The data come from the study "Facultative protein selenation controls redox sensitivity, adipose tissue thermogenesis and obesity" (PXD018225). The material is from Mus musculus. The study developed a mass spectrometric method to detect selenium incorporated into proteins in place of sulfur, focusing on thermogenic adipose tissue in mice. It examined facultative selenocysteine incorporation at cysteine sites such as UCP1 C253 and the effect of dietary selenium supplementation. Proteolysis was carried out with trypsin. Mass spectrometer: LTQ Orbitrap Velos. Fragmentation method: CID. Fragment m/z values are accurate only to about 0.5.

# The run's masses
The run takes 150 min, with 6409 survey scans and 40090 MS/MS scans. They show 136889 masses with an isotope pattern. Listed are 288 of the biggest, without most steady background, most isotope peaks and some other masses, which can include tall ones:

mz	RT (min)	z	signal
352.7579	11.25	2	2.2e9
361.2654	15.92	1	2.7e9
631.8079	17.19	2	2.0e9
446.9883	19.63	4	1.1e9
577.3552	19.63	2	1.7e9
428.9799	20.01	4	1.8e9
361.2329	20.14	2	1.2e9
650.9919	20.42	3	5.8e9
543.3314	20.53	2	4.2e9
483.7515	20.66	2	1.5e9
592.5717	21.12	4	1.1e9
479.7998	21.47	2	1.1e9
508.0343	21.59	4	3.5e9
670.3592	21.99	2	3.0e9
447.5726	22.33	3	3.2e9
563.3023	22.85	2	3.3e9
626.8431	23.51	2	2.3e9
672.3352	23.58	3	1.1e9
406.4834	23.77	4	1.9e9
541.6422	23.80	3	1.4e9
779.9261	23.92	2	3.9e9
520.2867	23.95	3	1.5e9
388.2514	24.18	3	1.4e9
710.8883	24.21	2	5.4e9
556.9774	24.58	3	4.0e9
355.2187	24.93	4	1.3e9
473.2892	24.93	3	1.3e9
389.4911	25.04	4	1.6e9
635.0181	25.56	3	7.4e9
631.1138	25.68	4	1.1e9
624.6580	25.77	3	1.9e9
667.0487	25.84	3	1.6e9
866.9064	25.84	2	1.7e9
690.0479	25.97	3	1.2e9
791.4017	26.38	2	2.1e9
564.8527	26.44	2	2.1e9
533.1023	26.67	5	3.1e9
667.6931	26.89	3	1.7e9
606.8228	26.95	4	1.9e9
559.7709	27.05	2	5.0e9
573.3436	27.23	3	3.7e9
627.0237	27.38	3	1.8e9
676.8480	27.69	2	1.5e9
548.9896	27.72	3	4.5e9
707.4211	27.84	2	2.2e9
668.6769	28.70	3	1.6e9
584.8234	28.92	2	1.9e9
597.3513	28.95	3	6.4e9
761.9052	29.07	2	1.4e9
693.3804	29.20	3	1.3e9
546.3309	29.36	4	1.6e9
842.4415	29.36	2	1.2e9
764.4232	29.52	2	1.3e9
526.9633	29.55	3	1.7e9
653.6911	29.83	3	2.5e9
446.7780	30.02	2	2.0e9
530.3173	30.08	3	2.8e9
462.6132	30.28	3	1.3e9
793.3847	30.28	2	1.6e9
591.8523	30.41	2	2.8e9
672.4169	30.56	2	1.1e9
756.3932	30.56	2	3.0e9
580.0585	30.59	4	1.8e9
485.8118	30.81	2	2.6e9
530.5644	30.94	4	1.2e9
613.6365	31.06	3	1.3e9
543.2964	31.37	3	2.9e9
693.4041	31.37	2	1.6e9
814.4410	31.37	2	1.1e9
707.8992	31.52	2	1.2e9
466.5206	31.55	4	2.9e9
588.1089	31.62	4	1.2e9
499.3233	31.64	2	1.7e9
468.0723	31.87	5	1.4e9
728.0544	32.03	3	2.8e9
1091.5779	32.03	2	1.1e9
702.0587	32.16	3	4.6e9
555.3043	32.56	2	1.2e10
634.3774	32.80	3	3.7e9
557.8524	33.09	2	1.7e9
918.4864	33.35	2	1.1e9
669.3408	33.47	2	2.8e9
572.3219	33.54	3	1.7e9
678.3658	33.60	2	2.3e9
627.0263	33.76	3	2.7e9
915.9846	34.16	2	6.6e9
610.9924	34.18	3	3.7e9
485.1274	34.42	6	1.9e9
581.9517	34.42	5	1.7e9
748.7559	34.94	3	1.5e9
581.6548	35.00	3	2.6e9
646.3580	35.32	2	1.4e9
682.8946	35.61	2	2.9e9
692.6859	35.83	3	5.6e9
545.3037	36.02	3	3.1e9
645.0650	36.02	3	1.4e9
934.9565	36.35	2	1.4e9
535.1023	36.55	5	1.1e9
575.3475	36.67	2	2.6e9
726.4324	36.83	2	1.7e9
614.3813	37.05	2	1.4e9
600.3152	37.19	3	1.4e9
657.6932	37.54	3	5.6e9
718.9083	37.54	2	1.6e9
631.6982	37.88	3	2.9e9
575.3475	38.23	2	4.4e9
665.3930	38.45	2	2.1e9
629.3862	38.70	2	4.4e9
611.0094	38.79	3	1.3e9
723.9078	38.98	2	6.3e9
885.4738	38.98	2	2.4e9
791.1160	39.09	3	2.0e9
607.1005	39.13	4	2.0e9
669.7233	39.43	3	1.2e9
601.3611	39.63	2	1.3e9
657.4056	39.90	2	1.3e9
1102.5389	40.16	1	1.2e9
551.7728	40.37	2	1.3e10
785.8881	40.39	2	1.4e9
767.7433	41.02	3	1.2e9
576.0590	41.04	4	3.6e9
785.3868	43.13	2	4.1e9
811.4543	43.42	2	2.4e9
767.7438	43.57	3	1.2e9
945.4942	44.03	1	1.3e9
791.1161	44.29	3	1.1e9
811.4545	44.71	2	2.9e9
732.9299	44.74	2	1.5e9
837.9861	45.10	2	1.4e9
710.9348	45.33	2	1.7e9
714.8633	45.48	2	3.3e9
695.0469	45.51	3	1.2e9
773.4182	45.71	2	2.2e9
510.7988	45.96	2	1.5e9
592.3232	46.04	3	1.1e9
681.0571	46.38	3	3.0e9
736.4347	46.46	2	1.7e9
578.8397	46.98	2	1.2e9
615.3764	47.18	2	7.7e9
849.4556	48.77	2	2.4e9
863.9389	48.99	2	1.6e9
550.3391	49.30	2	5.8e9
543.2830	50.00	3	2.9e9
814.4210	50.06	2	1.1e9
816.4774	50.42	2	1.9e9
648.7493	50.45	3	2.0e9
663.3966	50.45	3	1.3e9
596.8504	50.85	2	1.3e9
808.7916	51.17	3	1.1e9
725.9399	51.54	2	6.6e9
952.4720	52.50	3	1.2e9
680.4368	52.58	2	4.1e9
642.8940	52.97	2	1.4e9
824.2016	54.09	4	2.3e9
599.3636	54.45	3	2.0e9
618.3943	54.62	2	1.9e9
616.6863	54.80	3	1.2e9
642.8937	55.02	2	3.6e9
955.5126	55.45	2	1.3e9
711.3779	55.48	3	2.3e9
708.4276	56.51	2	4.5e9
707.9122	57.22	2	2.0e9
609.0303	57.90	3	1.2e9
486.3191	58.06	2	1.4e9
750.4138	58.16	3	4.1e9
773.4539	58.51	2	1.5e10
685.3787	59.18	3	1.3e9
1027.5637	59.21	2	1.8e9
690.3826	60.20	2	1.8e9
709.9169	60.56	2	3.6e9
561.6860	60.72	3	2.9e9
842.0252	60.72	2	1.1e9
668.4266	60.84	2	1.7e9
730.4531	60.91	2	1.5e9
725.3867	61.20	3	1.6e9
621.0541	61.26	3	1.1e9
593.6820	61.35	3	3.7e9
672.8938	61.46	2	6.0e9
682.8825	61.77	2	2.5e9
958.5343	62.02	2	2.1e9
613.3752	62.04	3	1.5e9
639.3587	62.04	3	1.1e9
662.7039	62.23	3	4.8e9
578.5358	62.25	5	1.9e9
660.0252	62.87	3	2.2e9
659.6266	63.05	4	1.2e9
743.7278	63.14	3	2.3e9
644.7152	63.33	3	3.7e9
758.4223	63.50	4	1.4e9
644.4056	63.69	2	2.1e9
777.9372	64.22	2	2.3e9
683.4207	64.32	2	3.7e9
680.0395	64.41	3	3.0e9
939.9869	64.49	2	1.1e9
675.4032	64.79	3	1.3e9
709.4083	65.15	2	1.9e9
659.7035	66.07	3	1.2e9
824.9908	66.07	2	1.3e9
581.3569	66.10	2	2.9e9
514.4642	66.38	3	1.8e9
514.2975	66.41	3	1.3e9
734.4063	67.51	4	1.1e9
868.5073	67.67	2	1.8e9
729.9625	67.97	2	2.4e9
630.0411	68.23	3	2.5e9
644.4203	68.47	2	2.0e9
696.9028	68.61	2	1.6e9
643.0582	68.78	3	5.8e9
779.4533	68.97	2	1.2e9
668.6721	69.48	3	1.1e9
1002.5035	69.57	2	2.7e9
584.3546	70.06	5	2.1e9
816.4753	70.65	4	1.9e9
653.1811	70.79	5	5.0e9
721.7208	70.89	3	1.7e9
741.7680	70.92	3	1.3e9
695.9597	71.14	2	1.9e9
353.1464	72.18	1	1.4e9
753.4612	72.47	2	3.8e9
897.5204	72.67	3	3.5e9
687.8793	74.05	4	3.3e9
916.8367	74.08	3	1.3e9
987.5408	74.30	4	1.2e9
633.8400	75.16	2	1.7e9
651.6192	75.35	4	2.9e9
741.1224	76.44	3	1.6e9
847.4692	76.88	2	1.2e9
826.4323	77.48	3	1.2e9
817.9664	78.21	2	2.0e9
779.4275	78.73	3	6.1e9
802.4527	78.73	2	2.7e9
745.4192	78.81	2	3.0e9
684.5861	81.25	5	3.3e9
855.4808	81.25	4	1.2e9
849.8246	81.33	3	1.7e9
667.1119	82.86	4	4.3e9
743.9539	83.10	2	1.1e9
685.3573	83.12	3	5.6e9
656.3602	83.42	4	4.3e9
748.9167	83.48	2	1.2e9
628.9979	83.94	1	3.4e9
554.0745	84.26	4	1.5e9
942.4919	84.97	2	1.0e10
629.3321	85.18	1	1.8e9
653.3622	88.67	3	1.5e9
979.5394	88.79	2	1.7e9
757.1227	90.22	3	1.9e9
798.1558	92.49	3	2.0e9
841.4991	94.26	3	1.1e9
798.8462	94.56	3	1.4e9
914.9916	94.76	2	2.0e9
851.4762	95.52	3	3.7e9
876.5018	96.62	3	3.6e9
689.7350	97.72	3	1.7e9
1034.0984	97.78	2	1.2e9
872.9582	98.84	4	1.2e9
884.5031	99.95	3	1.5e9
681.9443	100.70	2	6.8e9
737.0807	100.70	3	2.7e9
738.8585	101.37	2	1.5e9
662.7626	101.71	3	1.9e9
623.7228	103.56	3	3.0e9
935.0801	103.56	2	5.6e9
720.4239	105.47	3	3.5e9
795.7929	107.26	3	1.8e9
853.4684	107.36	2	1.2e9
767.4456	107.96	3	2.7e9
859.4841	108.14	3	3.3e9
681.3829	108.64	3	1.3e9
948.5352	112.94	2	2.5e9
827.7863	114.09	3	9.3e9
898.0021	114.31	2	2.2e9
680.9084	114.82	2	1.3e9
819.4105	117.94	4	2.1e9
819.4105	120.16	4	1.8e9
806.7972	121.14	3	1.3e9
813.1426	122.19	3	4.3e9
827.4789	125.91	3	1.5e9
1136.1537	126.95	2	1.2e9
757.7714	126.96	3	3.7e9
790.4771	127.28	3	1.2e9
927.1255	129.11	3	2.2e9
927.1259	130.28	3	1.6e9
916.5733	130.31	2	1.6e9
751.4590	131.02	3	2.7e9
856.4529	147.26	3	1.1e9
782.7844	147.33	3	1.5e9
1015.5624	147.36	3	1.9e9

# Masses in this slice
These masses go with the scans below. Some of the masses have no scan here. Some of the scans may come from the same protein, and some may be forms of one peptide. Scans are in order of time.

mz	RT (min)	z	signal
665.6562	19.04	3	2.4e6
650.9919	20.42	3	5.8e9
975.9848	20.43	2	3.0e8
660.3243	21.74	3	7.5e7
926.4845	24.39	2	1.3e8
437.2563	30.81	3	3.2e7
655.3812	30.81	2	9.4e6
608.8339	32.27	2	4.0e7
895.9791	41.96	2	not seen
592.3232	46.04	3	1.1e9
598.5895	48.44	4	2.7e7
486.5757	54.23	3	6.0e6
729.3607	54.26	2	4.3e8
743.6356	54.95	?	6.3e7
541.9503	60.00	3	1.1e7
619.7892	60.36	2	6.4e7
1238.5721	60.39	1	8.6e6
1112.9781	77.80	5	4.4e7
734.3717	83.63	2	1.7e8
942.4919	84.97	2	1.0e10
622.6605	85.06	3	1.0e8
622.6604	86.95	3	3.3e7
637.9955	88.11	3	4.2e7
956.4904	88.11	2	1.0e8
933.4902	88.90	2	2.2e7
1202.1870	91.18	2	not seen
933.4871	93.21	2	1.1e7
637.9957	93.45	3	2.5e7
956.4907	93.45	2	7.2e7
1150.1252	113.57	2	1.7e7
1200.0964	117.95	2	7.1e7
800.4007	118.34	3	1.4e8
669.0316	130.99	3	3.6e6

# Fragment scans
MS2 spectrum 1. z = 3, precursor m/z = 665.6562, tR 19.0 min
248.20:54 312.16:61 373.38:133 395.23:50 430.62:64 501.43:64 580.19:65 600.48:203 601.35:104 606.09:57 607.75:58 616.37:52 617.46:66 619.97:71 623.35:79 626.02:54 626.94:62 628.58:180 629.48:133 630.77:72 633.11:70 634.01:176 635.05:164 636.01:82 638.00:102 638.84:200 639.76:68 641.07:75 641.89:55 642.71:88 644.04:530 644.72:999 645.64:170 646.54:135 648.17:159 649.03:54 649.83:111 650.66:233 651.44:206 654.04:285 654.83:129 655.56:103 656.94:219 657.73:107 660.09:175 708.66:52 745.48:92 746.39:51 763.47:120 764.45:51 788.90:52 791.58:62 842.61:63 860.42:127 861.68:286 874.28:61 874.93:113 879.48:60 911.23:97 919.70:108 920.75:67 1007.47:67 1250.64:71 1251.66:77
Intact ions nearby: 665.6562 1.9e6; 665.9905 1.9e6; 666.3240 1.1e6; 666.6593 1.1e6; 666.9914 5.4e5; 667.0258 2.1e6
Fragment matches:
  312.16 y2 +HR
  860.42 y7
  501.43 b3 +(tmt)-TVA
  600.48 b4 +V
  763.47 b5 +Y
  1007.47 b7 +S(fo)E
  1250.64 b9 +QD
  626.02 b9++
  842.61 b13++
  911.23 b14++ +H
  607.75 y10-H2O++
  373.38 y6++ or y9+++
  745.48 y6 or b5-H2O
  660.09 precursor-H2O+++
  601.35 b4 isotope
  764.45 b5 isotope
Peptide: (tmt)-TVAVYS(fo)EQDTGQM(ox)HR
Match probability: 0.85
From: Pyruvate carboxylase, mitochondrial (Pc, Q05920)

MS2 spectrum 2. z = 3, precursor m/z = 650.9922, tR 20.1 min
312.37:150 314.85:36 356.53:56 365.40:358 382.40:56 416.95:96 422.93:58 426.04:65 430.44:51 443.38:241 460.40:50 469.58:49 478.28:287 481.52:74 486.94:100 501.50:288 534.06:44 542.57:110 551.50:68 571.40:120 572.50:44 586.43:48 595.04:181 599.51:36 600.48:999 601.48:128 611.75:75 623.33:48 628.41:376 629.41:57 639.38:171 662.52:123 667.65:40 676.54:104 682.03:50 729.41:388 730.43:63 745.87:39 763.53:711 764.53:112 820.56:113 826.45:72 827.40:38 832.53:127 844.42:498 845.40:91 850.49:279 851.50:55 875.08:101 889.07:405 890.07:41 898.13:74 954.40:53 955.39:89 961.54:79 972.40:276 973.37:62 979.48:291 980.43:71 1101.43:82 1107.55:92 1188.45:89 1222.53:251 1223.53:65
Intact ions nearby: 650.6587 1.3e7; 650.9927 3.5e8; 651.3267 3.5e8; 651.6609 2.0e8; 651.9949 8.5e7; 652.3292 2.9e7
Relative to scan 1, the neutral mass is about 43.99 Da lighter. The peaks in common include scan 1's b3, b4, b5 and y2. Moved by the same mass, divided by the ion's charge: scan 1's b13++ to 820.56, b14++ to 889.07.
Fragment matches:
  312.37 y2 +HR
  443.38 y3 +M
  571.40 y4 +Q
  628.41 y5 +G
  314.85 y5++
  729.41 y6 +T
  365.40 y6++
  844.42 y7 +D
  422.93 y7++
  972.40 y8 +Q
  486.94 y8++
  1101.43 y9 +E
  551.50 y9++
  1188.45 y10 +S
  595.04 y10++
  676.54 y11++ +Y
  430.44 b2 +(tmt)-TV
  501.50 b3 +A
  600.48 b4 +V
  763.53 b5 +Y
  850.49 b6 +S
  979.48 b7 +E
  1107.55 b8 +Q
  1222.53 b9 +D
  662.52 b10++ +T
  820.56 b13++ +GQM
  889.07 b14++ +H
  826.45 y7-H2O
  832.53 b6-H2O
  961.54 b7-H2O
  481.52 b7-H2O++
  682.03 b11-H2O++
  572.50 y4 isotope
  601.48 b4 isotope
  629.41 y5 isotope
  730.43 y6 isotope
  764.53 b5 isotope
  827.40 y7-H2O isotope
  845.40 y7 isotope
  851.50 b6 isotope
  973.37 y8 isotope
  980.43 b7 isotope
  1223.53 b9 isotope
Peptide: (tmt)-TVAVYSEQDTGQMHR
Match probability: 0.99
From: Pyruvate carboxylase, mitochondrial (Pc, Q05920)

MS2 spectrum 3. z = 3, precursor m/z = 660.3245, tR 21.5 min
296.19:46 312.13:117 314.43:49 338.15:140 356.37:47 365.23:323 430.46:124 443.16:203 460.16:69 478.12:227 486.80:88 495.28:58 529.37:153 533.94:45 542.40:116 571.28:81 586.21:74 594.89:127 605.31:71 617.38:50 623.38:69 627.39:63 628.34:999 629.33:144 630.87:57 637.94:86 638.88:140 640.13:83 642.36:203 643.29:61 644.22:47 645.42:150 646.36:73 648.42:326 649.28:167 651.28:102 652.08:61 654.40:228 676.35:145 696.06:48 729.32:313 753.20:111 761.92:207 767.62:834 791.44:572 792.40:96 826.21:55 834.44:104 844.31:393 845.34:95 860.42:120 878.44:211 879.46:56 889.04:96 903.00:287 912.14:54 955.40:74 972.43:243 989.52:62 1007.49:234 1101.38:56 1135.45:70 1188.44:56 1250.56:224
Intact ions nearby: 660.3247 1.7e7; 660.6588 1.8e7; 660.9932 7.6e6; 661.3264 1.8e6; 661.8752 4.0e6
Relative to scan 1, the neutral mass is about 16.00 Da lighter. Shared peaks include that scan's b7, b9 and y2. Moved by the same mass, divided by the ion's charge: scan 1's b13++ to 834.44, b14++ to 903.00, y7 to 844.31.
Fragment matches:
  312.13 y2 +HR
  443.16 y3 +M
  571.28 y4 +Q
  729.32 y6 +TG
  365.23 y6++
  844.31 y7 +D
  972.43 y8 +Q
  486.80 y8++
  1101.38 y9 +E
  1188.44 y10 +S
  594.89 y10++
  529.37 b3 +(tmt)-T(fo)VA
  791.44 b5 +VY
  878.44 b6 +S
  1007.49 b7 +E
  1135.45 b8 +Q
  1250.56 b9 +D
  834.44 b13++
  903.00 b14++ +H
  955.40 y8-NH3
  542.40 y9-H2O++
  860.42 b6-H2O
  989.52 b7-H2O
  495.28 b7-H2O++
  628.34 b4 or y5
  676.35 y11++ or b10++
  654.40 precursor-H2O+++
  792.40 b5 isotope
  845.34 y7 isotope
  879.46 b6 isotope
Peptide: (tmt)-T(fo)VAVYSEQDTGQMHR
Match probability: 0.80
From: Pyruvate carboxylase, mitochondrial (Pc, Q05920), if the peptide is right

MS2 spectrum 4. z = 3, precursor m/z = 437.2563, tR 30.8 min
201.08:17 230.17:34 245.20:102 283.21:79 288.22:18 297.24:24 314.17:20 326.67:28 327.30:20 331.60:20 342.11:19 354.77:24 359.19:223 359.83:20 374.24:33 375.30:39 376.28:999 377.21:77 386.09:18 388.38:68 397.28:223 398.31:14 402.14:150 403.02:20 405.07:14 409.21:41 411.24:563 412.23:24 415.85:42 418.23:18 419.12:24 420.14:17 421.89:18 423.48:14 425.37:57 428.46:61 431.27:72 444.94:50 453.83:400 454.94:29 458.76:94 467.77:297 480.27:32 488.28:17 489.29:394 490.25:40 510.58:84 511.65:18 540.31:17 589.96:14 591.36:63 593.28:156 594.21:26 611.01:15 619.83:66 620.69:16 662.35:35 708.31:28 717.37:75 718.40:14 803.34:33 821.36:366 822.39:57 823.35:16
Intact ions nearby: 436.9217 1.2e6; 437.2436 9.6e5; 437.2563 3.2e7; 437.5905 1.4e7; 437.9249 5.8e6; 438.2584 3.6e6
Fragment matches:
  376.28 y1 +K(tmt)
  489.29 y2 +I
  245.20 y2++
  717.37 y3 +C(nem)
  415.85 y4++ +L
  591.36 y7++ +THI
  619.83 y8++ +G
  230.17 b3 +AGT
  480.27 b5 +HI
  593.28 b6 +L
  297.24 b6++
  821.36 b7 +C(nem)
  411.24 b7++
  467.77 b8++ +I
  803.34 b7-H2O
  402.14 b7-H2O++
  458.76 b8-H2O++
  359.19 y1-NH3 or y3++
  377.21 y1 isotope
  490.25 y2 isotope
  594.21 b6 isotope
  718.40 y3 isotope
  822.39 b7 isotope
Peptide: AGTHILC(nem)IK(tmt)
Match probability: 0.99
From: Pyruvate carboxylase, mitochondrial (Pc, Q05920)

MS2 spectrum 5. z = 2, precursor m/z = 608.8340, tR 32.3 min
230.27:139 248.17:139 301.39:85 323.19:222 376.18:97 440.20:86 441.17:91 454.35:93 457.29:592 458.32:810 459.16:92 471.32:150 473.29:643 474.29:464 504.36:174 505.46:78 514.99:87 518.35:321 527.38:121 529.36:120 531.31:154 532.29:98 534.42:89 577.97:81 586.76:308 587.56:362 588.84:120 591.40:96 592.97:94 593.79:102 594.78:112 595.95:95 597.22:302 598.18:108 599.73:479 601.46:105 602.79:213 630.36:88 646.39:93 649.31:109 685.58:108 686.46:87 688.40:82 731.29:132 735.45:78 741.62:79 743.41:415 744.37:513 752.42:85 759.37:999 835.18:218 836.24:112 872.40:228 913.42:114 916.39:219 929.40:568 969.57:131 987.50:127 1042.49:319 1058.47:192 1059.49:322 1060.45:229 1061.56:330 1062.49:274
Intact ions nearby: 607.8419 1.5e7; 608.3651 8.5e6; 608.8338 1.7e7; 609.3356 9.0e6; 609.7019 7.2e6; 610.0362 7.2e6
Fragment matches:
  458.32 y4
  688.40 y6 +TE
  916.39 y7 +C(nem)
  529.36 b2 +(tmt)-AC(nem)
  630.36 b3 +T
  759.37 b4 +E
  872.40 b5 +L
  929.40 b6 +G
  1042.49 b7 +I
  731.29 a4
  599.73 precursor-H2O++
  459.16 y4 isotope
Peptide: (tmt)-AC(nem)TELGIR
Match probability: 0.99
From: Pyruvate carboxylase, mitochondrial (Pc, Q05920)

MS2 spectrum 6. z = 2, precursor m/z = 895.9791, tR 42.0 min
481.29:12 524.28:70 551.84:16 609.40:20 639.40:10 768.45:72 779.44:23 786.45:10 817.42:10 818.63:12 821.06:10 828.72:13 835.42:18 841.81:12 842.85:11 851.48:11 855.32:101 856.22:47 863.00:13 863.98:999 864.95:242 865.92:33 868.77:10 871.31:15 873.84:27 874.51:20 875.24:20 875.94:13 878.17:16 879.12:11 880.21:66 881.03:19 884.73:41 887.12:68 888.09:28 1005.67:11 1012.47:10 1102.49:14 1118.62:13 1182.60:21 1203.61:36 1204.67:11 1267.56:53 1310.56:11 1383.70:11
Fragment matches:
  524.28 y4
  1182.60 y10
  609.40 b3 +(tmt)-NHQ
  779.44 b5 +GL
  1267.56 b9
  768.45 y6-H2O
  887.12 precursor-H2O++
Peptide: (tmt)-NHQGLLLM(ox)DTTFR
Match probability: 0.90
From: Pyruvate carboxylase, mitochondrial (Pc, Q05920)

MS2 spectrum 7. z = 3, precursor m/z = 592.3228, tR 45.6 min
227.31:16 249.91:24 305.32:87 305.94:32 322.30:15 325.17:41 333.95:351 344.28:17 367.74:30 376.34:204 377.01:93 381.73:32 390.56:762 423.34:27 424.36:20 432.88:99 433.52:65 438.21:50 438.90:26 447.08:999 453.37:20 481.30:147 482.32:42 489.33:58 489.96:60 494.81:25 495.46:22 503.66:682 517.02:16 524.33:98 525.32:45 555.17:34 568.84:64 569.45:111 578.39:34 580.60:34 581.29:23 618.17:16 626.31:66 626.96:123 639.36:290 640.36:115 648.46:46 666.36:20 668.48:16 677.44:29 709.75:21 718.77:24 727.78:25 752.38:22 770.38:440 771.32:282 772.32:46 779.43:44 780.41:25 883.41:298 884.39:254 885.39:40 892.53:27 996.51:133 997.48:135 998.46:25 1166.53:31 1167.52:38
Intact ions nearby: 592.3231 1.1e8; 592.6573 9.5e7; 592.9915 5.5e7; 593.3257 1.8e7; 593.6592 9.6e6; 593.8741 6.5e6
Against scan 6, this peptide measures about 16.00 Da lighter. The peaks in common include scan 6's b5 and y4. Shifted by that mass: scan 6's y10 to 1166.53.
Fragment matches:
  322.30 y2 +FR
  423.34 y3 +T
  524.33 y4 +T
  639.36 y5 +D
  770.38 y6 +M
  883.41 y7 +L
  996.51 y8 +L
  1166.53 y10 +GL
  344.28 b1 +(tmt)-N
  481.30 b2 +H
  305.32 b3++ +Q
  666.36 b4 +G
  333.95 b4++
  779.43 b5 +L
  390.56 b5++
  892.53 b6 +L
  447.08 b6++
  503.66 b7++ +L
  568.84 b8++ +M
  626.31 b9++ +D
  752.38 y6-H2O
  581.29 a3
  482.32 b2 isotope
  525.32 y4 isotope
  640.36 y5 isotope
  771.32 y6 isotope
  780.41 b5 isotope
Peptide: (tmt)-NHQGLLLMDTTFR
Match probability: 0.99
From: Pyruvate carboxylase, mitochondrial (Pc, Q05920)

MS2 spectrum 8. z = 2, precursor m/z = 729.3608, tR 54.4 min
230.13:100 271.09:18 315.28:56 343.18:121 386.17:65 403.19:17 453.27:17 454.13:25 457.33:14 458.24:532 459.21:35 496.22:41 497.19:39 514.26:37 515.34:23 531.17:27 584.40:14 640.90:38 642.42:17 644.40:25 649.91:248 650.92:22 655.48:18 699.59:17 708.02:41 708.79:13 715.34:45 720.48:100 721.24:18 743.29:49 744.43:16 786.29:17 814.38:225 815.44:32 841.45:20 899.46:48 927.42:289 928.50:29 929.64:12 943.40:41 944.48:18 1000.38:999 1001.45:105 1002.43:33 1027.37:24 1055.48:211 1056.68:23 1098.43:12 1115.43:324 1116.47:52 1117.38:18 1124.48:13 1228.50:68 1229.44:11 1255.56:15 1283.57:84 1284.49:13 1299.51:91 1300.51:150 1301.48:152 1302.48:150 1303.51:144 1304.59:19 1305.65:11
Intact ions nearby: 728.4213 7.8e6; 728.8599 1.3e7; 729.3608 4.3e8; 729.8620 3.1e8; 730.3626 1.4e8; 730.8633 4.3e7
Fragment matches:
  531.17 y3 +QC(nem)R
  644.40 y4 +I
  943.40 y6 +C(nem)A
  1000.38 y7 +G
  1115.43 y8 +N(deam)
  343.18 b1 +(tmt)-I
  458.24 b2 +N(deam)
  743.29 b4 +GC(nem)
  814.38 b5 +A
  927.42 b6 +I
  1055.48 b7 +Q
  1283.57 b8 +C(nem)
  386.17 y2-NH3
  514.26 y3-NH3
  315.28 a1
  899.46 a6
  720.48 precursor-H2O++
  459.21 b2 isotope
  744.43 b4 isotope
  815.44 b5 isotope
  928.50 b6 isotope
  944.48 y6 isotope
  1001.45 y7 isotope
  1056.68 b7 isotope
  1116.47 y8 isotope
  1284.49 b8 isotope
Peptide: (tmt)-IN(deam)GC(nem)AIQC(nem)R
Match probability: 0.98
From: Pyruvate carboxylase, mitochondrial (Pc, Q05920)

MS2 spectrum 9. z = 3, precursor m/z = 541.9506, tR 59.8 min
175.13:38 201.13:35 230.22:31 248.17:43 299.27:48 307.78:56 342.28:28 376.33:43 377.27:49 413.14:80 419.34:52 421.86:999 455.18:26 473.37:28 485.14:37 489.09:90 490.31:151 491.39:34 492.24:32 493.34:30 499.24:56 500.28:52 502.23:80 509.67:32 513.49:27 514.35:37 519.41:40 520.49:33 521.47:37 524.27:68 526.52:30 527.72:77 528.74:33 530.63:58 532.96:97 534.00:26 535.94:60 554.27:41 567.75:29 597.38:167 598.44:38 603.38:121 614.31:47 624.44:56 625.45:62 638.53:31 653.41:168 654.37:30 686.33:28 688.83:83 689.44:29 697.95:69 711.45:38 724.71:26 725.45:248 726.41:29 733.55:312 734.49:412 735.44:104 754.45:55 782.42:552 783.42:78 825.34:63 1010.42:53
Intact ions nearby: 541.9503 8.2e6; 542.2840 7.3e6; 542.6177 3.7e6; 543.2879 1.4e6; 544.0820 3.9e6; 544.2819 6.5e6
Fragment matches:
  175.13 y1 +R
  614.31 y4 +PWR
  307.78 y4++
  421.86 y5++ +C(nem)
  567.75 y7++ +YE
  624.44 y8++ +L
  377.27 b1 +(tmt)-F
  490.31 b2 +L
  653.41 b3 +Y
  782.42 b4 +E
  1010.42 b5 +C(nem)
  725.45 b8++ +PWR
  597.38 y4-NH3
  625.45 a3
  491.39 b2 isotope
  598.44 y4-NH3 isotope
  654.37 b3 isotope
  783.42 b4 isotope
Peptide: (tmt)-FLYEC(nem)PWRR
Match probability: 0.99
From: Pyruvate carboxylase, mitochondrial (Pc, Q05920)

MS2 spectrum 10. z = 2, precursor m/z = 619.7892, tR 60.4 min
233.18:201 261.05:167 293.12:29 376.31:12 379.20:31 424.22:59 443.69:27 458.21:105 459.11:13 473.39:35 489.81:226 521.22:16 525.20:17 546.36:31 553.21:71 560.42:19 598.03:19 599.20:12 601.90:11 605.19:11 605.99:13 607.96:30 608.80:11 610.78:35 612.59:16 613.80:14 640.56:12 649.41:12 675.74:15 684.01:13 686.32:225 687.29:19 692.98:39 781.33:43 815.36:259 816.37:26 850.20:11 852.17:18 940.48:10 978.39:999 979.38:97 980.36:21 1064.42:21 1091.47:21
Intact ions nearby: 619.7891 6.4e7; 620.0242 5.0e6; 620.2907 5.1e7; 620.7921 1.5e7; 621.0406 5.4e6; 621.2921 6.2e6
Fragment matches:
  458.21 y3 +PWR
  686.32 y4 +C(nem)
  815.36 y5 +E
  978.39 y6 +Y
  489.81 y6++
  1091.47 y7 +L
  546.36 y7++
  261.05 b2 +FL
  424.22 b3 +Y
  553.21 b4 +E
  781.33 b5 +C(nem)
  1064.42 b7 +PW
  233.18 a2
  610.78 precursor-H2O++
  459.11 y3 isotope
  687.29 y4 isotope
  816.37 y5 isotope
  979.38 y6 isotope
Peptide: FLYEC(nem)PWR
Match probability: 0.99
From: Pyruvate carboxylase, mitochondrial (Pc, Q05920)

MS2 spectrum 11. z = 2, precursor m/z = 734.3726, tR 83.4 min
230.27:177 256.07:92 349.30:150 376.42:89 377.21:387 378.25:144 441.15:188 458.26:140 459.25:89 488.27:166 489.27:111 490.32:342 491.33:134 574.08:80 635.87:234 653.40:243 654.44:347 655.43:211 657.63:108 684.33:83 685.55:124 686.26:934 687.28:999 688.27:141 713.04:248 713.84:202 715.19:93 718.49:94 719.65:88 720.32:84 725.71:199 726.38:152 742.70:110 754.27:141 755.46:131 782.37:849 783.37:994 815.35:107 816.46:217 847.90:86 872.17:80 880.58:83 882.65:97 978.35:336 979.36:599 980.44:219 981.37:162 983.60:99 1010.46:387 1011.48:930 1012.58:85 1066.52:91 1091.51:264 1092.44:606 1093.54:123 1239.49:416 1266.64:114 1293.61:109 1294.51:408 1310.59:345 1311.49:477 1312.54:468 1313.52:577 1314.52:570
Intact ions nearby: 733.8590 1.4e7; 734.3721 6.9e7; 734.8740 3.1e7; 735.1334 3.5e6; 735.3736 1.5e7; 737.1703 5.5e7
Against scan 10, this peptide measures about 229.17 Da heavier. Shared peaks include that scan's y3, y4, y5, y6 and y7. Moved by the same mass: that scan's b2 to 490.32, b3 to 653.40, b4 to 782.37, b5 to 1010.46, b7 to 1293.61.
Fragment matches:
  458.26 y3 +PWR
  686.26 y4 +C(nem)
  815.35 y5 +E
  978.35 y6 +Y
  1091.51 y7 +L
  377.21 b1 +(tmt)-F
  490.32 b2 +L
  653.40 b3 +Y
  782.37 b4 +E
  1010.46 b5 +C(nem)
  1293.61 b7 +PW
  441.15 y3-NH3
  349.30 a1
  491.33 b2 isotope
Peptide: (tmt)-FLYEC(nem)PWR
Match probability: 0.99
From: Pyruvate carboxylase, mitochondrial (Pc, Q05920)

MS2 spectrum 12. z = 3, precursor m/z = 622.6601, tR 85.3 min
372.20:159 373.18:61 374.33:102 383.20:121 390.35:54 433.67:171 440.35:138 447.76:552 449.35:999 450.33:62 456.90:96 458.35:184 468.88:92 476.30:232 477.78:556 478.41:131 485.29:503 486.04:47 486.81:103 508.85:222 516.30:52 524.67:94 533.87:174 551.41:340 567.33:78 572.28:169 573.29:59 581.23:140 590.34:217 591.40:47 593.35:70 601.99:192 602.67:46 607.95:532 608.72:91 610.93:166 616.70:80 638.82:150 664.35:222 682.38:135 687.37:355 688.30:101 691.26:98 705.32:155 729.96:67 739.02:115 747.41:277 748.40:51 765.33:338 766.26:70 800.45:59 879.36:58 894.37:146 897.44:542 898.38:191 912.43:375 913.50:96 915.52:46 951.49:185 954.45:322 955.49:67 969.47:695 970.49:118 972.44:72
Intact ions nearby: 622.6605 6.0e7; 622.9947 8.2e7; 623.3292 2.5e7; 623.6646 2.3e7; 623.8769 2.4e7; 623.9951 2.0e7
Fragment matches: no assignments
Peptide: unknown

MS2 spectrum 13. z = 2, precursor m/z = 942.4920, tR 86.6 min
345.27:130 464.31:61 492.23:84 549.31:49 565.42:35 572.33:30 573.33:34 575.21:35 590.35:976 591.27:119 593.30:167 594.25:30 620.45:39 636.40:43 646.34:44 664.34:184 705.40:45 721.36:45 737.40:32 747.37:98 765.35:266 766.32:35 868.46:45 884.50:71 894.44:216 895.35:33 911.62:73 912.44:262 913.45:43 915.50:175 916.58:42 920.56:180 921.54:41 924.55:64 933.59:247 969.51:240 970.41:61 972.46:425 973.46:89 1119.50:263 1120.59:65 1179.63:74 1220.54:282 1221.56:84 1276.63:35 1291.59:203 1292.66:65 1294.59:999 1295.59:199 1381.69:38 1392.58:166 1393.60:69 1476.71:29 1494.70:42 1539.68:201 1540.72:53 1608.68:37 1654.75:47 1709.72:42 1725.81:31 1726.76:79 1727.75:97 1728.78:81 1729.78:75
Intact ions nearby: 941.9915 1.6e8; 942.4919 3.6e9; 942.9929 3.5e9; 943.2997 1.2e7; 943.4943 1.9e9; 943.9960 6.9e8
Fragment matches:
  590.35 y5
  705.40 y6 +D
  915.50 y8 +PL
  972.46 y9 +G
  1119.50 y10 +F
  1220.54 y11 +T
  1291.59 y12 +A
  1392.58 y13 +T
  1539.68 y14 +F
  345.27 b1 +(tmt)-D
  492.23 b2 +F
  593.30 b3 +T
  664.34 b4 +A
  765.35 b5 +T
  912.44 b6 +F
  969.51 b7 +G
  1179.63 b9 +PL
  1294.59 b10 +D
  1381.69 b11 +S
  1494.70 b12 +L
  1608.68 b13 +N
  1709.72 b14 +T
  572.33 y5-H2O
  573.33 y5-NH3
  575.21 b3-H2O
  747.37 b5-H2O
  894.44 b6-H2O
  1276.63 b10-H2O
  1476.71 b12-H2O
  464.31 a2
  565.42 a3
  636.40 a4
  737.40 a5
  884.50 a6
  933.59 precursor-H2O++
  591.27 y5 isotope
  594.25 b3 isotope
  766.32 b5 isotope
  895.35 b6-H2O isotope
  913.45 b6 isotope
  916.58 y8 isotope
  970.41 b7 isotope
  973.46 y9 isotope
  1120.59 y10 isotope
  1221.56 y11 isotope
  1292.66 y12 isotope
  1295.59 b10 isotope
  1393.60 y13 isotope
  1540.72 y14 isotope
Peptide: (tmt)-DFTATFGPLDSLNTR
Match probability: 0.99
From: Pyruvate carboxylase, mitochondrial (Pc, Q05920)

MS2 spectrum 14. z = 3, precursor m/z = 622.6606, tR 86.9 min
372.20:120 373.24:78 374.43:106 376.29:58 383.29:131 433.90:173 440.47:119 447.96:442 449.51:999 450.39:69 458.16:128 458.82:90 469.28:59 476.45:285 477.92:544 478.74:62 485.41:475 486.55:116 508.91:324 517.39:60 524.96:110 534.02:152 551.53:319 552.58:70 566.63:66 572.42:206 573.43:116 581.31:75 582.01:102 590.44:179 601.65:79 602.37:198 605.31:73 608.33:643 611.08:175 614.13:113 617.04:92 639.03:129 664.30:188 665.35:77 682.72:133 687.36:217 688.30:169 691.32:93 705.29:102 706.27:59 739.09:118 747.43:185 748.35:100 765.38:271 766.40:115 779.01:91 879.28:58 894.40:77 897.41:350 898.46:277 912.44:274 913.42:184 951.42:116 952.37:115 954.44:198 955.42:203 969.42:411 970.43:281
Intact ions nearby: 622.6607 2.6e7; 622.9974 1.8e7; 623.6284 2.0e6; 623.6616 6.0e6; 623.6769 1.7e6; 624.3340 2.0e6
Relative to scan 13, this peptide measures about 18.01 Da lighter. Shared peaks include that scan's b4, b5, b6 and b7. Moved by the same mass: that scan's y6 to 687.36, y8 to 897.41, y9 to 954.44.
Fragment matches:
  687.36 y6
  897.41 y8 +PL
  449.51 y8++
  954.44 y9 +G
  477.92 y9++
  551.53 y10++ +F
  601.65 y11++ +T
  664.30 b4
  765.38 b5 +T
  912.44 b6 +F
  969.42 b7 +G
  485.41 b7++
  534.02 b8++ +P
  590.44 b9++ +L
  639.03 b10++ +D(-h2o)
  739.09 b12++ +SL
  372.20 y3-H2O
  894.40 b6-H2O
  951.42 b7-H2O
  581.31 b9-H2O++
  665.35 b4 isotope
  766.40 b5 isotope
  913.42 b6 isotope
  970.43 b7 isotope
Peptide: (tmt)-DFTATFGPLD(-h2o)SLNTR
Match probability: 0.70
Competing matches: (tmt)-DFTATFGPLDS(-h2o)LNTR - 0.05
From: Pyruvate carboxylase, mitochondrial (Pc, Q05920), if the peptide is right

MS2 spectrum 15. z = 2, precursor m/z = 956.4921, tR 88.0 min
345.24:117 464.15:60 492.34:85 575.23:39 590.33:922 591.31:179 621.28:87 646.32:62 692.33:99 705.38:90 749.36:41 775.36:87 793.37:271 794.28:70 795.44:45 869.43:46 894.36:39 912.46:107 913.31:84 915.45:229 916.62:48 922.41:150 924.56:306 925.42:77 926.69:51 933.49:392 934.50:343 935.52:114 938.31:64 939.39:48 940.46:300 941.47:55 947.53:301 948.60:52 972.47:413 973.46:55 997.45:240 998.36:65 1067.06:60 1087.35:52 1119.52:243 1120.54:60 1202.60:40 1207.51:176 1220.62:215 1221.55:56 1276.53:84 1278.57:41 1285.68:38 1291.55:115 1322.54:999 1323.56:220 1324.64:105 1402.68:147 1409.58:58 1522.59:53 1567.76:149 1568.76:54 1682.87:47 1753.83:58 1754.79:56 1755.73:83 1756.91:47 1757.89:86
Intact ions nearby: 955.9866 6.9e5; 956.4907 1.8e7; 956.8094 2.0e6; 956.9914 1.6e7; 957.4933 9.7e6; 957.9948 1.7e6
Relative to scan 13, the neutral mass is about 28.00 Da heavier. Shared peaks include that scan's b2, y5, y6, y8, y9, y10, y11 and y12. Moved by the same mass: scan 13's b3 to 621.28, b4 to 692.33, b5 to 793.37, b6 to 940.46, b7 to 997.45.
Fragment matches:
  590.33 y5
  705.38 y6 +D
  915.45 y8 +PL
  972.47 y9 +G
  1119.52 y10 +F
  1220.62 y11 +T
  1291.55 y12 +A
  646.32 y12++
  1567.76 y14 +FT(fo)
  345.24 b1 +(tmt)-D
  492.34 b2 +F
  621.28 b3 +T(fo)
  692.33 b4 +A
  793.37 b5 +T
  940.46 b6 +F
  997.45 b7 +G
  1207.51 b9 +PL
  1322.54 b10 +D
  1409.58 b11 +S
  1522.59 b12 +L
  1202.60 y11-H2O
  1402.68 y13-H2O
  775.36 b5-H2O
  922.41 b6-H2O
  464.15 a2
  912.46 a6
  947.53 precursor-H2O++
  591.31 y5 isotope
  794.28 b5 isotope
  916.62 y8 isotope
  941.47 b6 isotope
  973.46 y9 isotope
  998.36 b7 isotope
  1120.54 y10 isotope
  1221.55 y11 isotope
  1323.56 b10 isotope
  1568.76 y14 isotope
Peptide: (tmt)-DFT(fo)ATFGPLDSLNTR
Match probability: 0.90
From: Pyruvate carboxylase, mitochondrial (Pc, Q05920)

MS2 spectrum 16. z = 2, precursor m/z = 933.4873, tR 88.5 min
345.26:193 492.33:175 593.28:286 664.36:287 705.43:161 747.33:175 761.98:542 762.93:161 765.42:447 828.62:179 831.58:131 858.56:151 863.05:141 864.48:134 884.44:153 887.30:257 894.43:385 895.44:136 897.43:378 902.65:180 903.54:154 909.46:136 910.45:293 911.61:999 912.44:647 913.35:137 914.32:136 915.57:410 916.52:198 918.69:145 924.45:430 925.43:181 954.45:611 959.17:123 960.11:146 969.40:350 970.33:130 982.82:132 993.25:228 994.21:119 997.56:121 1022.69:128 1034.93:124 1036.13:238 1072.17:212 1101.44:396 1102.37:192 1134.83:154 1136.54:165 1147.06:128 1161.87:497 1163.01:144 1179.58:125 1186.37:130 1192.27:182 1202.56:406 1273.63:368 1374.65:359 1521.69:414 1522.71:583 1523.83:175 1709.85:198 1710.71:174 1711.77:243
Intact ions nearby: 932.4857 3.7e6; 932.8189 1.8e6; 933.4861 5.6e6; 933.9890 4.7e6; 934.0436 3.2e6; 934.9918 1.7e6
Fragment matches:
  897.43 y8
  954.45 y9 +G
  1101.44 y10 +F
  1202.56 y11 +T
  1273.63 y12 +A
  1374.65 y13 +T
  1521.69 y14 +F
  345.26 b1 +(tmt)-D
  492.33 b2 +F
  593.28 b3 +T
  664.36 b4 +A
  765.42 b5 +T
  969.40 b7 +FG
  1179.58 b9 +PL
  747.33 b5-H2O
  894.43 b6-H2O
  884.44 a6
  924.45 precursor-H2O++
  895.44 b6-H2O isotope
  970.33 b7 isotope
  1102.37 y10 isotope
Peptide: (tmt)-DFTATFGPLD(-h2o)SLNTR
Match probability: 0.45
Competing matches: (tmt)-DFTATFGPLDS(-h2o)LNTR - 0.20; (tmt)-DFTATFGPLDSLNT(-h2o)R - 0.15
From: Pyruvate carboxylase, mitochondrial (Pc, Q05920), if the peptide is right

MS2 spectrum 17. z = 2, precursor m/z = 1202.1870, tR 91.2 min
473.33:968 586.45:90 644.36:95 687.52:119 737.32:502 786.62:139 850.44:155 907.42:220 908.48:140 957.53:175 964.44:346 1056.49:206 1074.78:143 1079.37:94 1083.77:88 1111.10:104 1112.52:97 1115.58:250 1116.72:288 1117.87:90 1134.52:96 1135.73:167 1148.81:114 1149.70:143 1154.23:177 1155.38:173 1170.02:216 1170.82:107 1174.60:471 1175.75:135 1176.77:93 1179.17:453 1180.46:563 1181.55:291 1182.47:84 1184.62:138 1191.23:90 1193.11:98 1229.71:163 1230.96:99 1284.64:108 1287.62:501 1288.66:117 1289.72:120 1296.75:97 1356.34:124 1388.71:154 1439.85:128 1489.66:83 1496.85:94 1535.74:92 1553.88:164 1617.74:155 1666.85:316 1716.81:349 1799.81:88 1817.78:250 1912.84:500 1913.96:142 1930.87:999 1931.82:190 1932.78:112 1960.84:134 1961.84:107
Fragment matches:
  473.33 y2 +PK(tmt)
  586.45 y3 +I
  687.52 y4 +T
  786.62 y5 +V
  1116.72 y8 +TTQ
  1229.71 y9 +I
  1439.85 y11 +PI
  1496.85 y12 +G
  1553.88 y13 +G
  1666.85 y14 +L
  737.32 b5
  850.44 b6 +L
  907.42 b7 +G
  964.44 b8 +G
  1174.60 b10 +PI
  1287.62 b11 +I
  1388.71 b12 +T
  1489.66 b13 +T
  1617.74 b14 +Q
  1716.81 b15 +V
  1817.78 b16 +T
  1930.87 b17 +I
  1799.81 b16-H2O
  1193.11 precursor-H2O++
  908.48 b7 isotope
  1117.87 y8 isotope
  1175.75 b10 isotope
  1288.66 b11 isotope
  1931.82 b17 isotope
Peptide: (tmt)-GS(fo)YGDLGGPIITTQVTIPK(tmt)
Match probability: 0.85
From: Heterogeneous nuclear ribonucleoprotein K (Hnrnpk, P61979)

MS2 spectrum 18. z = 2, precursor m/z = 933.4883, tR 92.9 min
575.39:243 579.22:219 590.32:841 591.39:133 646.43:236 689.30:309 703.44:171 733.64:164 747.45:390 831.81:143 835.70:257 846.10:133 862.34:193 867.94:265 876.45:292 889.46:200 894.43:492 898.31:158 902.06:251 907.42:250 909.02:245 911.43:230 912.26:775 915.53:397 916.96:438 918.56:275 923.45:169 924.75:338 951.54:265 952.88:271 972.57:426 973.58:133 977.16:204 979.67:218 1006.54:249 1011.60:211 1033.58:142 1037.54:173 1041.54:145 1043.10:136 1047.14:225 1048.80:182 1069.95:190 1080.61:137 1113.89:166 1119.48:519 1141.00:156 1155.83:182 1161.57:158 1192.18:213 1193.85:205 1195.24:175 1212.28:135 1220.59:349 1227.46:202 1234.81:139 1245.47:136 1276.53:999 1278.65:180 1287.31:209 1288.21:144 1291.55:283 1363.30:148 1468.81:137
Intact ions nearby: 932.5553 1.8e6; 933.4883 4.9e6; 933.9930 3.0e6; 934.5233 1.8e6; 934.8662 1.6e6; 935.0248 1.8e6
Against scan 13, the neutral mass is about 18.01 Da lighter. Shared peaks include that scan's y5, y8, y9, y10, y11 and y12. Moved by the same mass: scan 13's b3 to 575.39, b4 to 646.43, b5 to 747.45, b6 to 894.43, b7 to 951.54.
Fragment matches:
  590.32 y5
  915.53 y8 +PLD
  972.57 y9 +G
  1119.48 y10 +F
  1220.59 y11 +T
  1291.55 y12 +A
  575.39 b3 +(tmt)-D(-h2o)FT
  646.43 b4 +A
  747.45 b5 +T
  894.43 b6 +F
  951.54 b7 +G
  1161.57 b9 +PL
  1276.53 b10 +D
  876.45 b6-H2O
  924.75 precursor-H2O++
  591.39 y5 isotope
  973.58 y9 isotope
Peptide: (tmt)-D(-h2o)FTATFGPLDSLNTR
Match probability: 0.65
Competing matches: (tmt)-DFT(-h2o)ATFGPLDSLNTR - 0.25
From: Pyruvate carboxylase, mitochondrial (Pc, Q05920)

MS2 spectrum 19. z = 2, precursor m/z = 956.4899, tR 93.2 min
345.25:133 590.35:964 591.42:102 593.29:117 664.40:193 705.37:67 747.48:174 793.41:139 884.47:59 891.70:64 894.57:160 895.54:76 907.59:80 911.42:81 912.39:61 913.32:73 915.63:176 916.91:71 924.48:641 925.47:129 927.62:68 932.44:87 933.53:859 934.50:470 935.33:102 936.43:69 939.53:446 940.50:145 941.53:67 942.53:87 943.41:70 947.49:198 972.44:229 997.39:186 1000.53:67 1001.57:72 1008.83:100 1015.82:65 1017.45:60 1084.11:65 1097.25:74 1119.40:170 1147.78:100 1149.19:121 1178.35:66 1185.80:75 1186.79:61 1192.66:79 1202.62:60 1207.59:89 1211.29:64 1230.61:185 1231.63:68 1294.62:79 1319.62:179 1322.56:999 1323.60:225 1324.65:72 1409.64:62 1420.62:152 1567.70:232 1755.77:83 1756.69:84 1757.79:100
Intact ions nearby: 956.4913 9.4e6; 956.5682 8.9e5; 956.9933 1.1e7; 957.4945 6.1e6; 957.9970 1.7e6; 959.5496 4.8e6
Same precursor as scan 15, but 5 min later. A modification may sit on another residue here, which would move the fragments between the two sites. Recurring here: scan 15's b10, b11, y5, y6, y8, y9, y10 and y14.
Fragment matches:
  590.35 y5
  705.37 y6 +D
  915.63 y8 +PL
  972.44 y9 +G
  1119.40 y10 +F
  1319.62 y12 +AT(fo)
  1420.62 y13 +T
  1567.70 y14 +F
  345.25 b1 +(tmt)-D
  593.29 b3 +FT
  664.40 b4 +A
  793.41 b5 +T(fo)
  997.39 b7 +FG
  1207.59 b9 +PL
  1322.56 b10 +D
  1409.64 b11 +S
  1230.61 y11-H2O
  1294.62 a10
  947.49 precursor-H2O++
  591.42 y5 isotope
  1323.60 b10 isotope
Peptide: (tmt)-DFTAT(fo)FGPLDSLNTR
Match probability: 0.90
From: Pyruvate carboxylase, mitochondrial (Pc, Q05920)

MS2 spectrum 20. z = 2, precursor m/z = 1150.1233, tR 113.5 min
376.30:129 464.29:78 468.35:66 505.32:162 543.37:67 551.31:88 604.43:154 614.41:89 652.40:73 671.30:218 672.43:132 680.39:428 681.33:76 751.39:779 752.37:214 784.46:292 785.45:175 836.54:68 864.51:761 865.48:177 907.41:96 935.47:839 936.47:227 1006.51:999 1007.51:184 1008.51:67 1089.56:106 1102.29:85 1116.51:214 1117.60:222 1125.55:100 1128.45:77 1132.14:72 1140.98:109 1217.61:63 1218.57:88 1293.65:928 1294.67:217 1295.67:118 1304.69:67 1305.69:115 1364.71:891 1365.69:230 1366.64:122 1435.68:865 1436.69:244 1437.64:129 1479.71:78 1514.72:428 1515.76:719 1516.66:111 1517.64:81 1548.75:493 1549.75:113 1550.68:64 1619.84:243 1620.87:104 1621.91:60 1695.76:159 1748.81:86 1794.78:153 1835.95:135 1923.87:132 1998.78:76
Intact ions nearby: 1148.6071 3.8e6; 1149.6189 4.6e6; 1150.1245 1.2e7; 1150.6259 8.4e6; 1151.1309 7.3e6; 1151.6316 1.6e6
Fragment matches:
  376.30 y1 +K(tmt)
  505.32 y2 +E
  604.43 y3 +V
  864.51 y5 +LF
  1089.56 y8 +N(-nh3)GA
  1293.65 y10 +FG
  1364.71 y11 +A
  1619.84 y14 +ALA
  1748.81 y15 +E
  1835.95 y16 +S
  464.29 b2 +(tmt)-AY
  551.31 b3 +S
  680.39 b4 +E
  1006.51 b8
  1695.76 b15
  1794.78 b16 +V
  1923.87 b17 +E
  1128.45 y9-H2O
  652.40 a4
  836.54 a6
  907.41 a7
  1125.55 a9
  751.39 y4 or b5
  935.47 b7 or y6
  1435.68 y12 or b13
  1548.75 y13 or b14
  1140.98 precursor-H2O++
  681.33 b4 isotope
  865.48 y5 isotope
  1007.51 b8 isotope
  1294.67 y10 isotope
  1365.69 y11 isotope
  1620.87 y14 isotope
Peptide: (tmt)-AYSEALAAFGN(-nh3)GALFVEK(tmt)
Match probability: 0.35
From: Pyruvate carboxylase, mitochondrial (Pc, Q05920), if the peptide is right

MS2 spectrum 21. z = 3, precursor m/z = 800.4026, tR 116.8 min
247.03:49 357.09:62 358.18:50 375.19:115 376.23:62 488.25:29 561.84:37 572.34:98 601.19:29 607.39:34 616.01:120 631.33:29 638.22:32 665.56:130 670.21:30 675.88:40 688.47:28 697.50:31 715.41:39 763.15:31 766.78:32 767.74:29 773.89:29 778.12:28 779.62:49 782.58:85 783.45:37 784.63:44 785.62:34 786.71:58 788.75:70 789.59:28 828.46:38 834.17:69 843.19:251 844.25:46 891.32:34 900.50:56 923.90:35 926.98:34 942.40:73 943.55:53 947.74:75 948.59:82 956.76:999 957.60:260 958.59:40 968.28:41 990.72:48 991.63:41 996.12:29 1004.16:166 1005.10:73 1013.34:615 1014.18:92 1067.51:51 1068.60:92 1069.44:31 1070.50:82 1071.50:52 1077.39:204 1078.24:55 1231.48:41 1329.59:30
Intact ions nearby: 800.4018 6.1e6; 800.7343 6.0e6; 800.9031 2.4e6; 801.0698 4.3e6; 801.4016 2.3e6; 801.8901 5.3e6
Fragment matches:
  247.03 y1 +C(nem)
  375.19 y2 +Q
  488.25 y3 +L
  601.19 y4 +L
  715.41 y5 +N
  828.46 y6 +L
  942.40 y7 +N
  1070.50 y8 +Q
  631.33 b4
  1067.51 b8
  616.01 b9++ +Y
  1329.59 b10 +V
  665.56 b10++
  843.19 b13++ +QNL
  956.76 b15++ +NL
  1013.34 b16++ +L
  1077.39 b17++ +Q
  357.09 y2-H2O
  1004.16 b16-H2O++
  943.55 y7 isotope
  1071.50 y8 isotope
Peptide: (tmt)-VSNTYGTDYVQNLNLLQC(nem)
Match probability: 0.90
From: NADH-ubiquinone oxidoreductase chain 4L (Mtnd4l, P03903)

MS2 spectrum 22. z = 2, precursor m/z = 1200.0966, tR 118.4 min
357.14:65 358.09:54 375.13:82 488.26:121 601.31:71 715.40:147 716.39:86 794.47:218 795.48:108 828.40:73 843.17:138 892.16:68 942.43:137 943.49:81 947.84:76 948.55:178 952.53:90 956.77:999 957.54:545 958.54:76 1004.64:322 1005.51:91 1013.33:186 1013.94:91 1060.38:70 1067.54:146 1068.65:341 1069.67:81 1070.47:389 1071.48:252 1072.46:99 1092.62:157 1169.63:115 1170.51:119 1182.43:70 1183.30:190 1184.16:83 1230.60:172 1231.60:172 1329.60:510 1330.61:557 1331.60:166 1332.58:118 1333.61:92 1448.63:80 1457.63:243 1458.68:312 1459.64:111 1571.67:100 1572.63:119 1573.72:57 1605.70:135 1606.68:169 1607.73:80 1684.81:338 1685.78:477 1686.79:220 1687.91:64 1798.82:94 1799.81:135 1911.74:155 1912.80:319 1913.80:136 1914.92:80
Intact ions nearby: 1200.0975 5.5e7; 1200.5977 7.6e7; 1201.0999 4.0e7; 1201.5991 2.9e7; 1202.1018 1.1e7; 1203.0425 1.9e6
Same neutral mass as scan 21, in a different charge state, but 2 min later. The peaks in common include that scan's b10, y2, y3, y4, y5, y6, y7 and y8.
Fragment matches:
  375.13 y2 +QC(nem)
  488.26 y3 +L
  601.31 y4 +L
  715.40 y5 +N
  828.40 y6 +L
  942.43 y7 +N
  1070.47 y8 +Q
  1169.63 y9 +V
  1332.58 y10 +Y
  1605.70 y13 +GTD
  794.47 b5
  952.53 b7 +GT
  1067.54 b8 +D
  1230.60 b9 +Y
  1329.60 b10 +V
  1457.63 b11 +Q
  1571.67 b12 +N
  1684.81 b13 +L
  1798.82 b14 +N
  357.14 y2-H2O
  716.39 y5 isotope
  795.48 b5 isotope
  943.49 y7 isotope
  1071.48 y8 isotope
  1333.61 y10 isotope
  1572.63 b12 isotope
  1606.68 y13 isotope
Peptide: (tmt)-VSNTYGTDYVQNLNLLQC(nem)
Match probability: 0.99
From: NADH-ubiquinone oxidoreductase chain 4L (Mtnd4l, P03903)

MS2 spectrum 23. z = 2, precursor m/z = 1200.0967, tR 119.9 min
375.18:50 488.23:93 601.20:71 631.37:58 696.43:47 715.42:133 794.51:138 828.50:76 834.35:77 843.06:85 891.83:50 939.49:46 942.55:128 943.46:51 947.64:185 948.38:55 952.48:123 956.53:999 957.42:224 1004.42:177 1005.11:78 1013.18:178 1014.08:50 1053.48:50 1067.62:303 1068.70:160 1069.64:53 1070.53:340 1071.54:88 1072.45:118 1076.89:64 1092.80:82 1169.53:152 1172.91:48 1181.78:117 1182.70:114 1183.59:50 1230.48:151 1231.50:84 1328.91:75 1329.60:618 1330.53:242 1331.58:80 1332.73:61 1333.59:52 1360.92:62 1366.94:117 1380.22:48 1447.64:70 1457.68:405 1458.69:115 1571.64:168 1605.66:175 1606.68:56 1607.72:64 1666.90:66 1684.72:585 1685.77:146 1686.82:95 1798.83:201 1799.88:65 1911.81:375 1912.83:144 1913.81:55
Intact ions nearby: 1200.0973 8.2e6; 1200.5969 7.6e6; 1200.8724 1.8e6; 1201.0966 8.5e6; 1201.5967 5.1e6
The same precursor as scan 22, but 2 min later. Shared peaks include scan 22's y3, y4, y5, y6, y7, y8, y9 and y13.
Fragment matches:
  375.18 y2 +QC(nem)
  488.23 y3 +L
  601.20 y4 +L
  715.42 y5 +N
  828.50 y6 +L
  942.55 y7 +N
  1070.53 y8 +Q
  1169.53 y9 +V
  1447.64 y11 +DY
  1605.66 y13 +GT
  631.37 b4
  794.51 b5 +Y
  952.48 b7 +GT
  1067.62 b8 +D
  1230.48 b9 +Y
  1329.60 b10 +V
  1457.68 b11 +Q
  1571.64 b12 +N
  1684.72 b13 +L
  1798.83 b14 +N
  1911.81 b15 +L
  1053.48 y8-NH3
  834.35 b6-NH3
  1666.90 b13-H2O
  943.46 y7 isotope
  1068.70 b8 isotope
  1071.54 y8 isotope
  1231.50 b9 isotope
  1330.53 b10 isotope
  1458.69 b11 isotope
  1606.68 y13 isotope
  1685.77 b13 isotope
  1799.88 b14 isotope
  1912.83 b15 isotope
Peptide: (tmt)-VSNTYGTDYVQNLNLLQC(nem)
Match probability: 0.99
From: NADH-ubiquinone oxidoreductase chain 4L (Mtnd4l, P03903)

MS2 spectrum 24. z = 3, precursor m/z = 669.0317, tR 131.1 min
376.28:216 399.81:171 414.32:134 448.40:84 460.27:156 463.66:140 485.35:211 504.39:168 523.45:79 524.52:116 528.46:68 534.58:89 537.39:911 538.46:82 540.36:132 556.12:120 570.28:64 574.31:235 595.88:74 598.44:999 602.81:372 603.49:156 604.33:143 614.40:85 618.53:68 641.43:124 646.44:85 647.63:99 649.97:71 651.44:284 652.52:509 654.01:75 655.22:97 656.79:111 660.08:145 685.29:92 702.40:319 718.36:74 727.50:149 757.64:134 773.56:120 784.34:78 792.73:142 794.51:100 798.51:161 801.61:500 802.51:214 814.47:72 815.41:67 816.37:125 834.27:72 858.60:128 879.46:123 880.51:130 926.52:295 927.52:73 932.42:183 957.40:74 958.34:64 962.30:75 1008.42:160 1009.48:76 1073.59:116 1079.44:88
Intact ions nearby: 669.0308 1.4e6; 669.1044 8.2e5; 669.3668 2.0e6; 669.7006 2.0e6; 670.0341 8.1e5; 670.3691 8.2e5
Fragment matches:
  460.27 y4
  574.31 y5 +N
  702.40 y6 +Q
  932.42 y8 +MV
  540.36 y9++ +F
  614.40 b4
  727.50 b5 +L
  798.51 b6 +A
  926.52 b7 +Q
  1073.59 b8 +F
  537.39 b8++
  602.81 b9++ +M
  652.52 b10++ +V
  858.60 b14++
  784.34 y7-NH3
  528.46 b8-H2O++
  414.32 a2
  773.56 b12++ or y14-H2O++
  801.61 y7 or b13++
  927.52 b7 isotope
Peptide: (tmt)-IVGDLAQFMVQNGLS(fo)R
Match probability: 0.85
From: Pyruvate carboxylase, mitochondrial (Pc, Q05920)

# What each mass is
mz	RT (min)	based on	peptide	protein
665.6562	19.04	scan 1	(tmt)-TVAVYS(fo)EQDTGQM(ox)HR	Pc
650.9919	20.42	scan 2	(tmt)-TVAVYSEQDTGQMHR	Pc
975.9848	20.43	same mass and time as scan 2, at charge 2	(tmt)-TVAVYSEQDTGQMHR	Pc
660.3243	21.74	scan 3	(tmt)-T(fo)VAVYSEQDTGQMHR (uncertain)	Pc, if the peptide is right
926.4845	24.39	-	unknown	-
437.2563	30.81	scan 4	AGTHILC(nem)IK(tmt)	Pc
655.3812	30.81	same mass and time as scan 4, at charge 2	AGTHILC(nem)IK(tmt)	Pc
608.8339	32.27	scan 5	(tmt)-AC(nem)TELGIR	Pc
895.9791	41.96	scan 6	(tmt)-NHQGLLLM(ox)DTTFR	Pc
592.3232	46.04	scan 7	(tmt)-NHQGLLLMDTTFR	Pc
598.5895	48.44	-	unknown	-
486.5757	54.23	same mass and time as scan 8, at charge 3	(tmt)-IN(deam)GC(nem)AIQC(nem)R	Pc
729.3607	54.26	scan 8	(tmt)-IN(deam)GC(nem)AIQC(nem)R	Pc
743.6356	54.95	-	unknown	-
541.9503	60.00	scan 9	(tmt)-FLYEC(nem)PWRR	Pc
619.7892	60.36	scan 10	FLYEC(nem)PWR	Pc
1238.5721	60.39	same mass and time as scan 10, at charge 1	FLYEC(nem)PWR	Pc
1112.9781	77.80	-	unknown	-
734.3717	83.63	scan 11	(tmt)-FLYEC(nem)PWR	Pc
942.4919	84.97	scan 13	(tmt)-DFTATFGPLDSLNTR	Pc
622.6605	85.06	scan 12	unknown	-
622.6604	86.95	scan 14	(tmt)-DFTATFGPLD(-h2o)SLNTR (uncertain)	Pc, if the peptide is right
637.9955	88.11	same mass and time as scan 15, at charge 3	(tmt)-DFT(fo)ATFGPLDSLNTR	Pc
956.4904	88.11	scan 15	(tmt)-DFT(fo)ATFGPLDSLNTR	Pc
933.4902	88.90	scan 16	(tmt)-DFTATFGPLD(-h2o)SLNTR (only a guess)	Pc, if the peptide is right
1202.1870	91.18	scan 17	(tmt)-GS(fo)YGDLGGPIITTQVTIPK(tmt)	Hnrnpk
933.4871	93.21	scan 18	(tmt)-D(-h2o)FTATFGPLDSLNTR (site uncertain)	Pc
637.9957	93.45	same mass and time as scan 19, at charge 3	(tmt)-DFTAT(fo)FGPLDSLNTR	Pc
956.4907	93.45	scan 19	(tmt)-DFTAT(fo)FGPLDSLNTR	Pc
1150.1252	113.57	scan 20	(tmt)-AYSEALAAFGN(-nh3)GALFVEK(tmt) (only a guess)	Pc, if the peptide is right
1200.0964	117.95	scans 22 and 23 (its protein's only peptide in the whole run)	(tmt)-VSNTYGTDYVQNLNLLQC(nem)	Mtnd4l (rests on one peptide)
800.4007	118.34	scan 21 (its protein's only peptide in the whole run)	(tmt)-VSNTYGTDYVQNLNLLQC(nem)	Mtnd4l (rests on one peptide)
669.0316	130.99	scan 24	(tmt)-IVGDLAQFMVQNGLS(fo)R	Pc

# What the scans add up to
- Scans 1, 2, 4, 5, 6, 7, 8, 9, 10, 11, 13, 15, 18, 19 and 24: 9 peptides of Pyruvate carboxylase, mitochondrial (Pc, Q05920). These scans cover residues 55-77, 369-377, 559-571, 618-626, 733-741, 913-928 and 1022-1036 of its 1178 residues. Scans 3, 14, 16 and 20 may belong here too.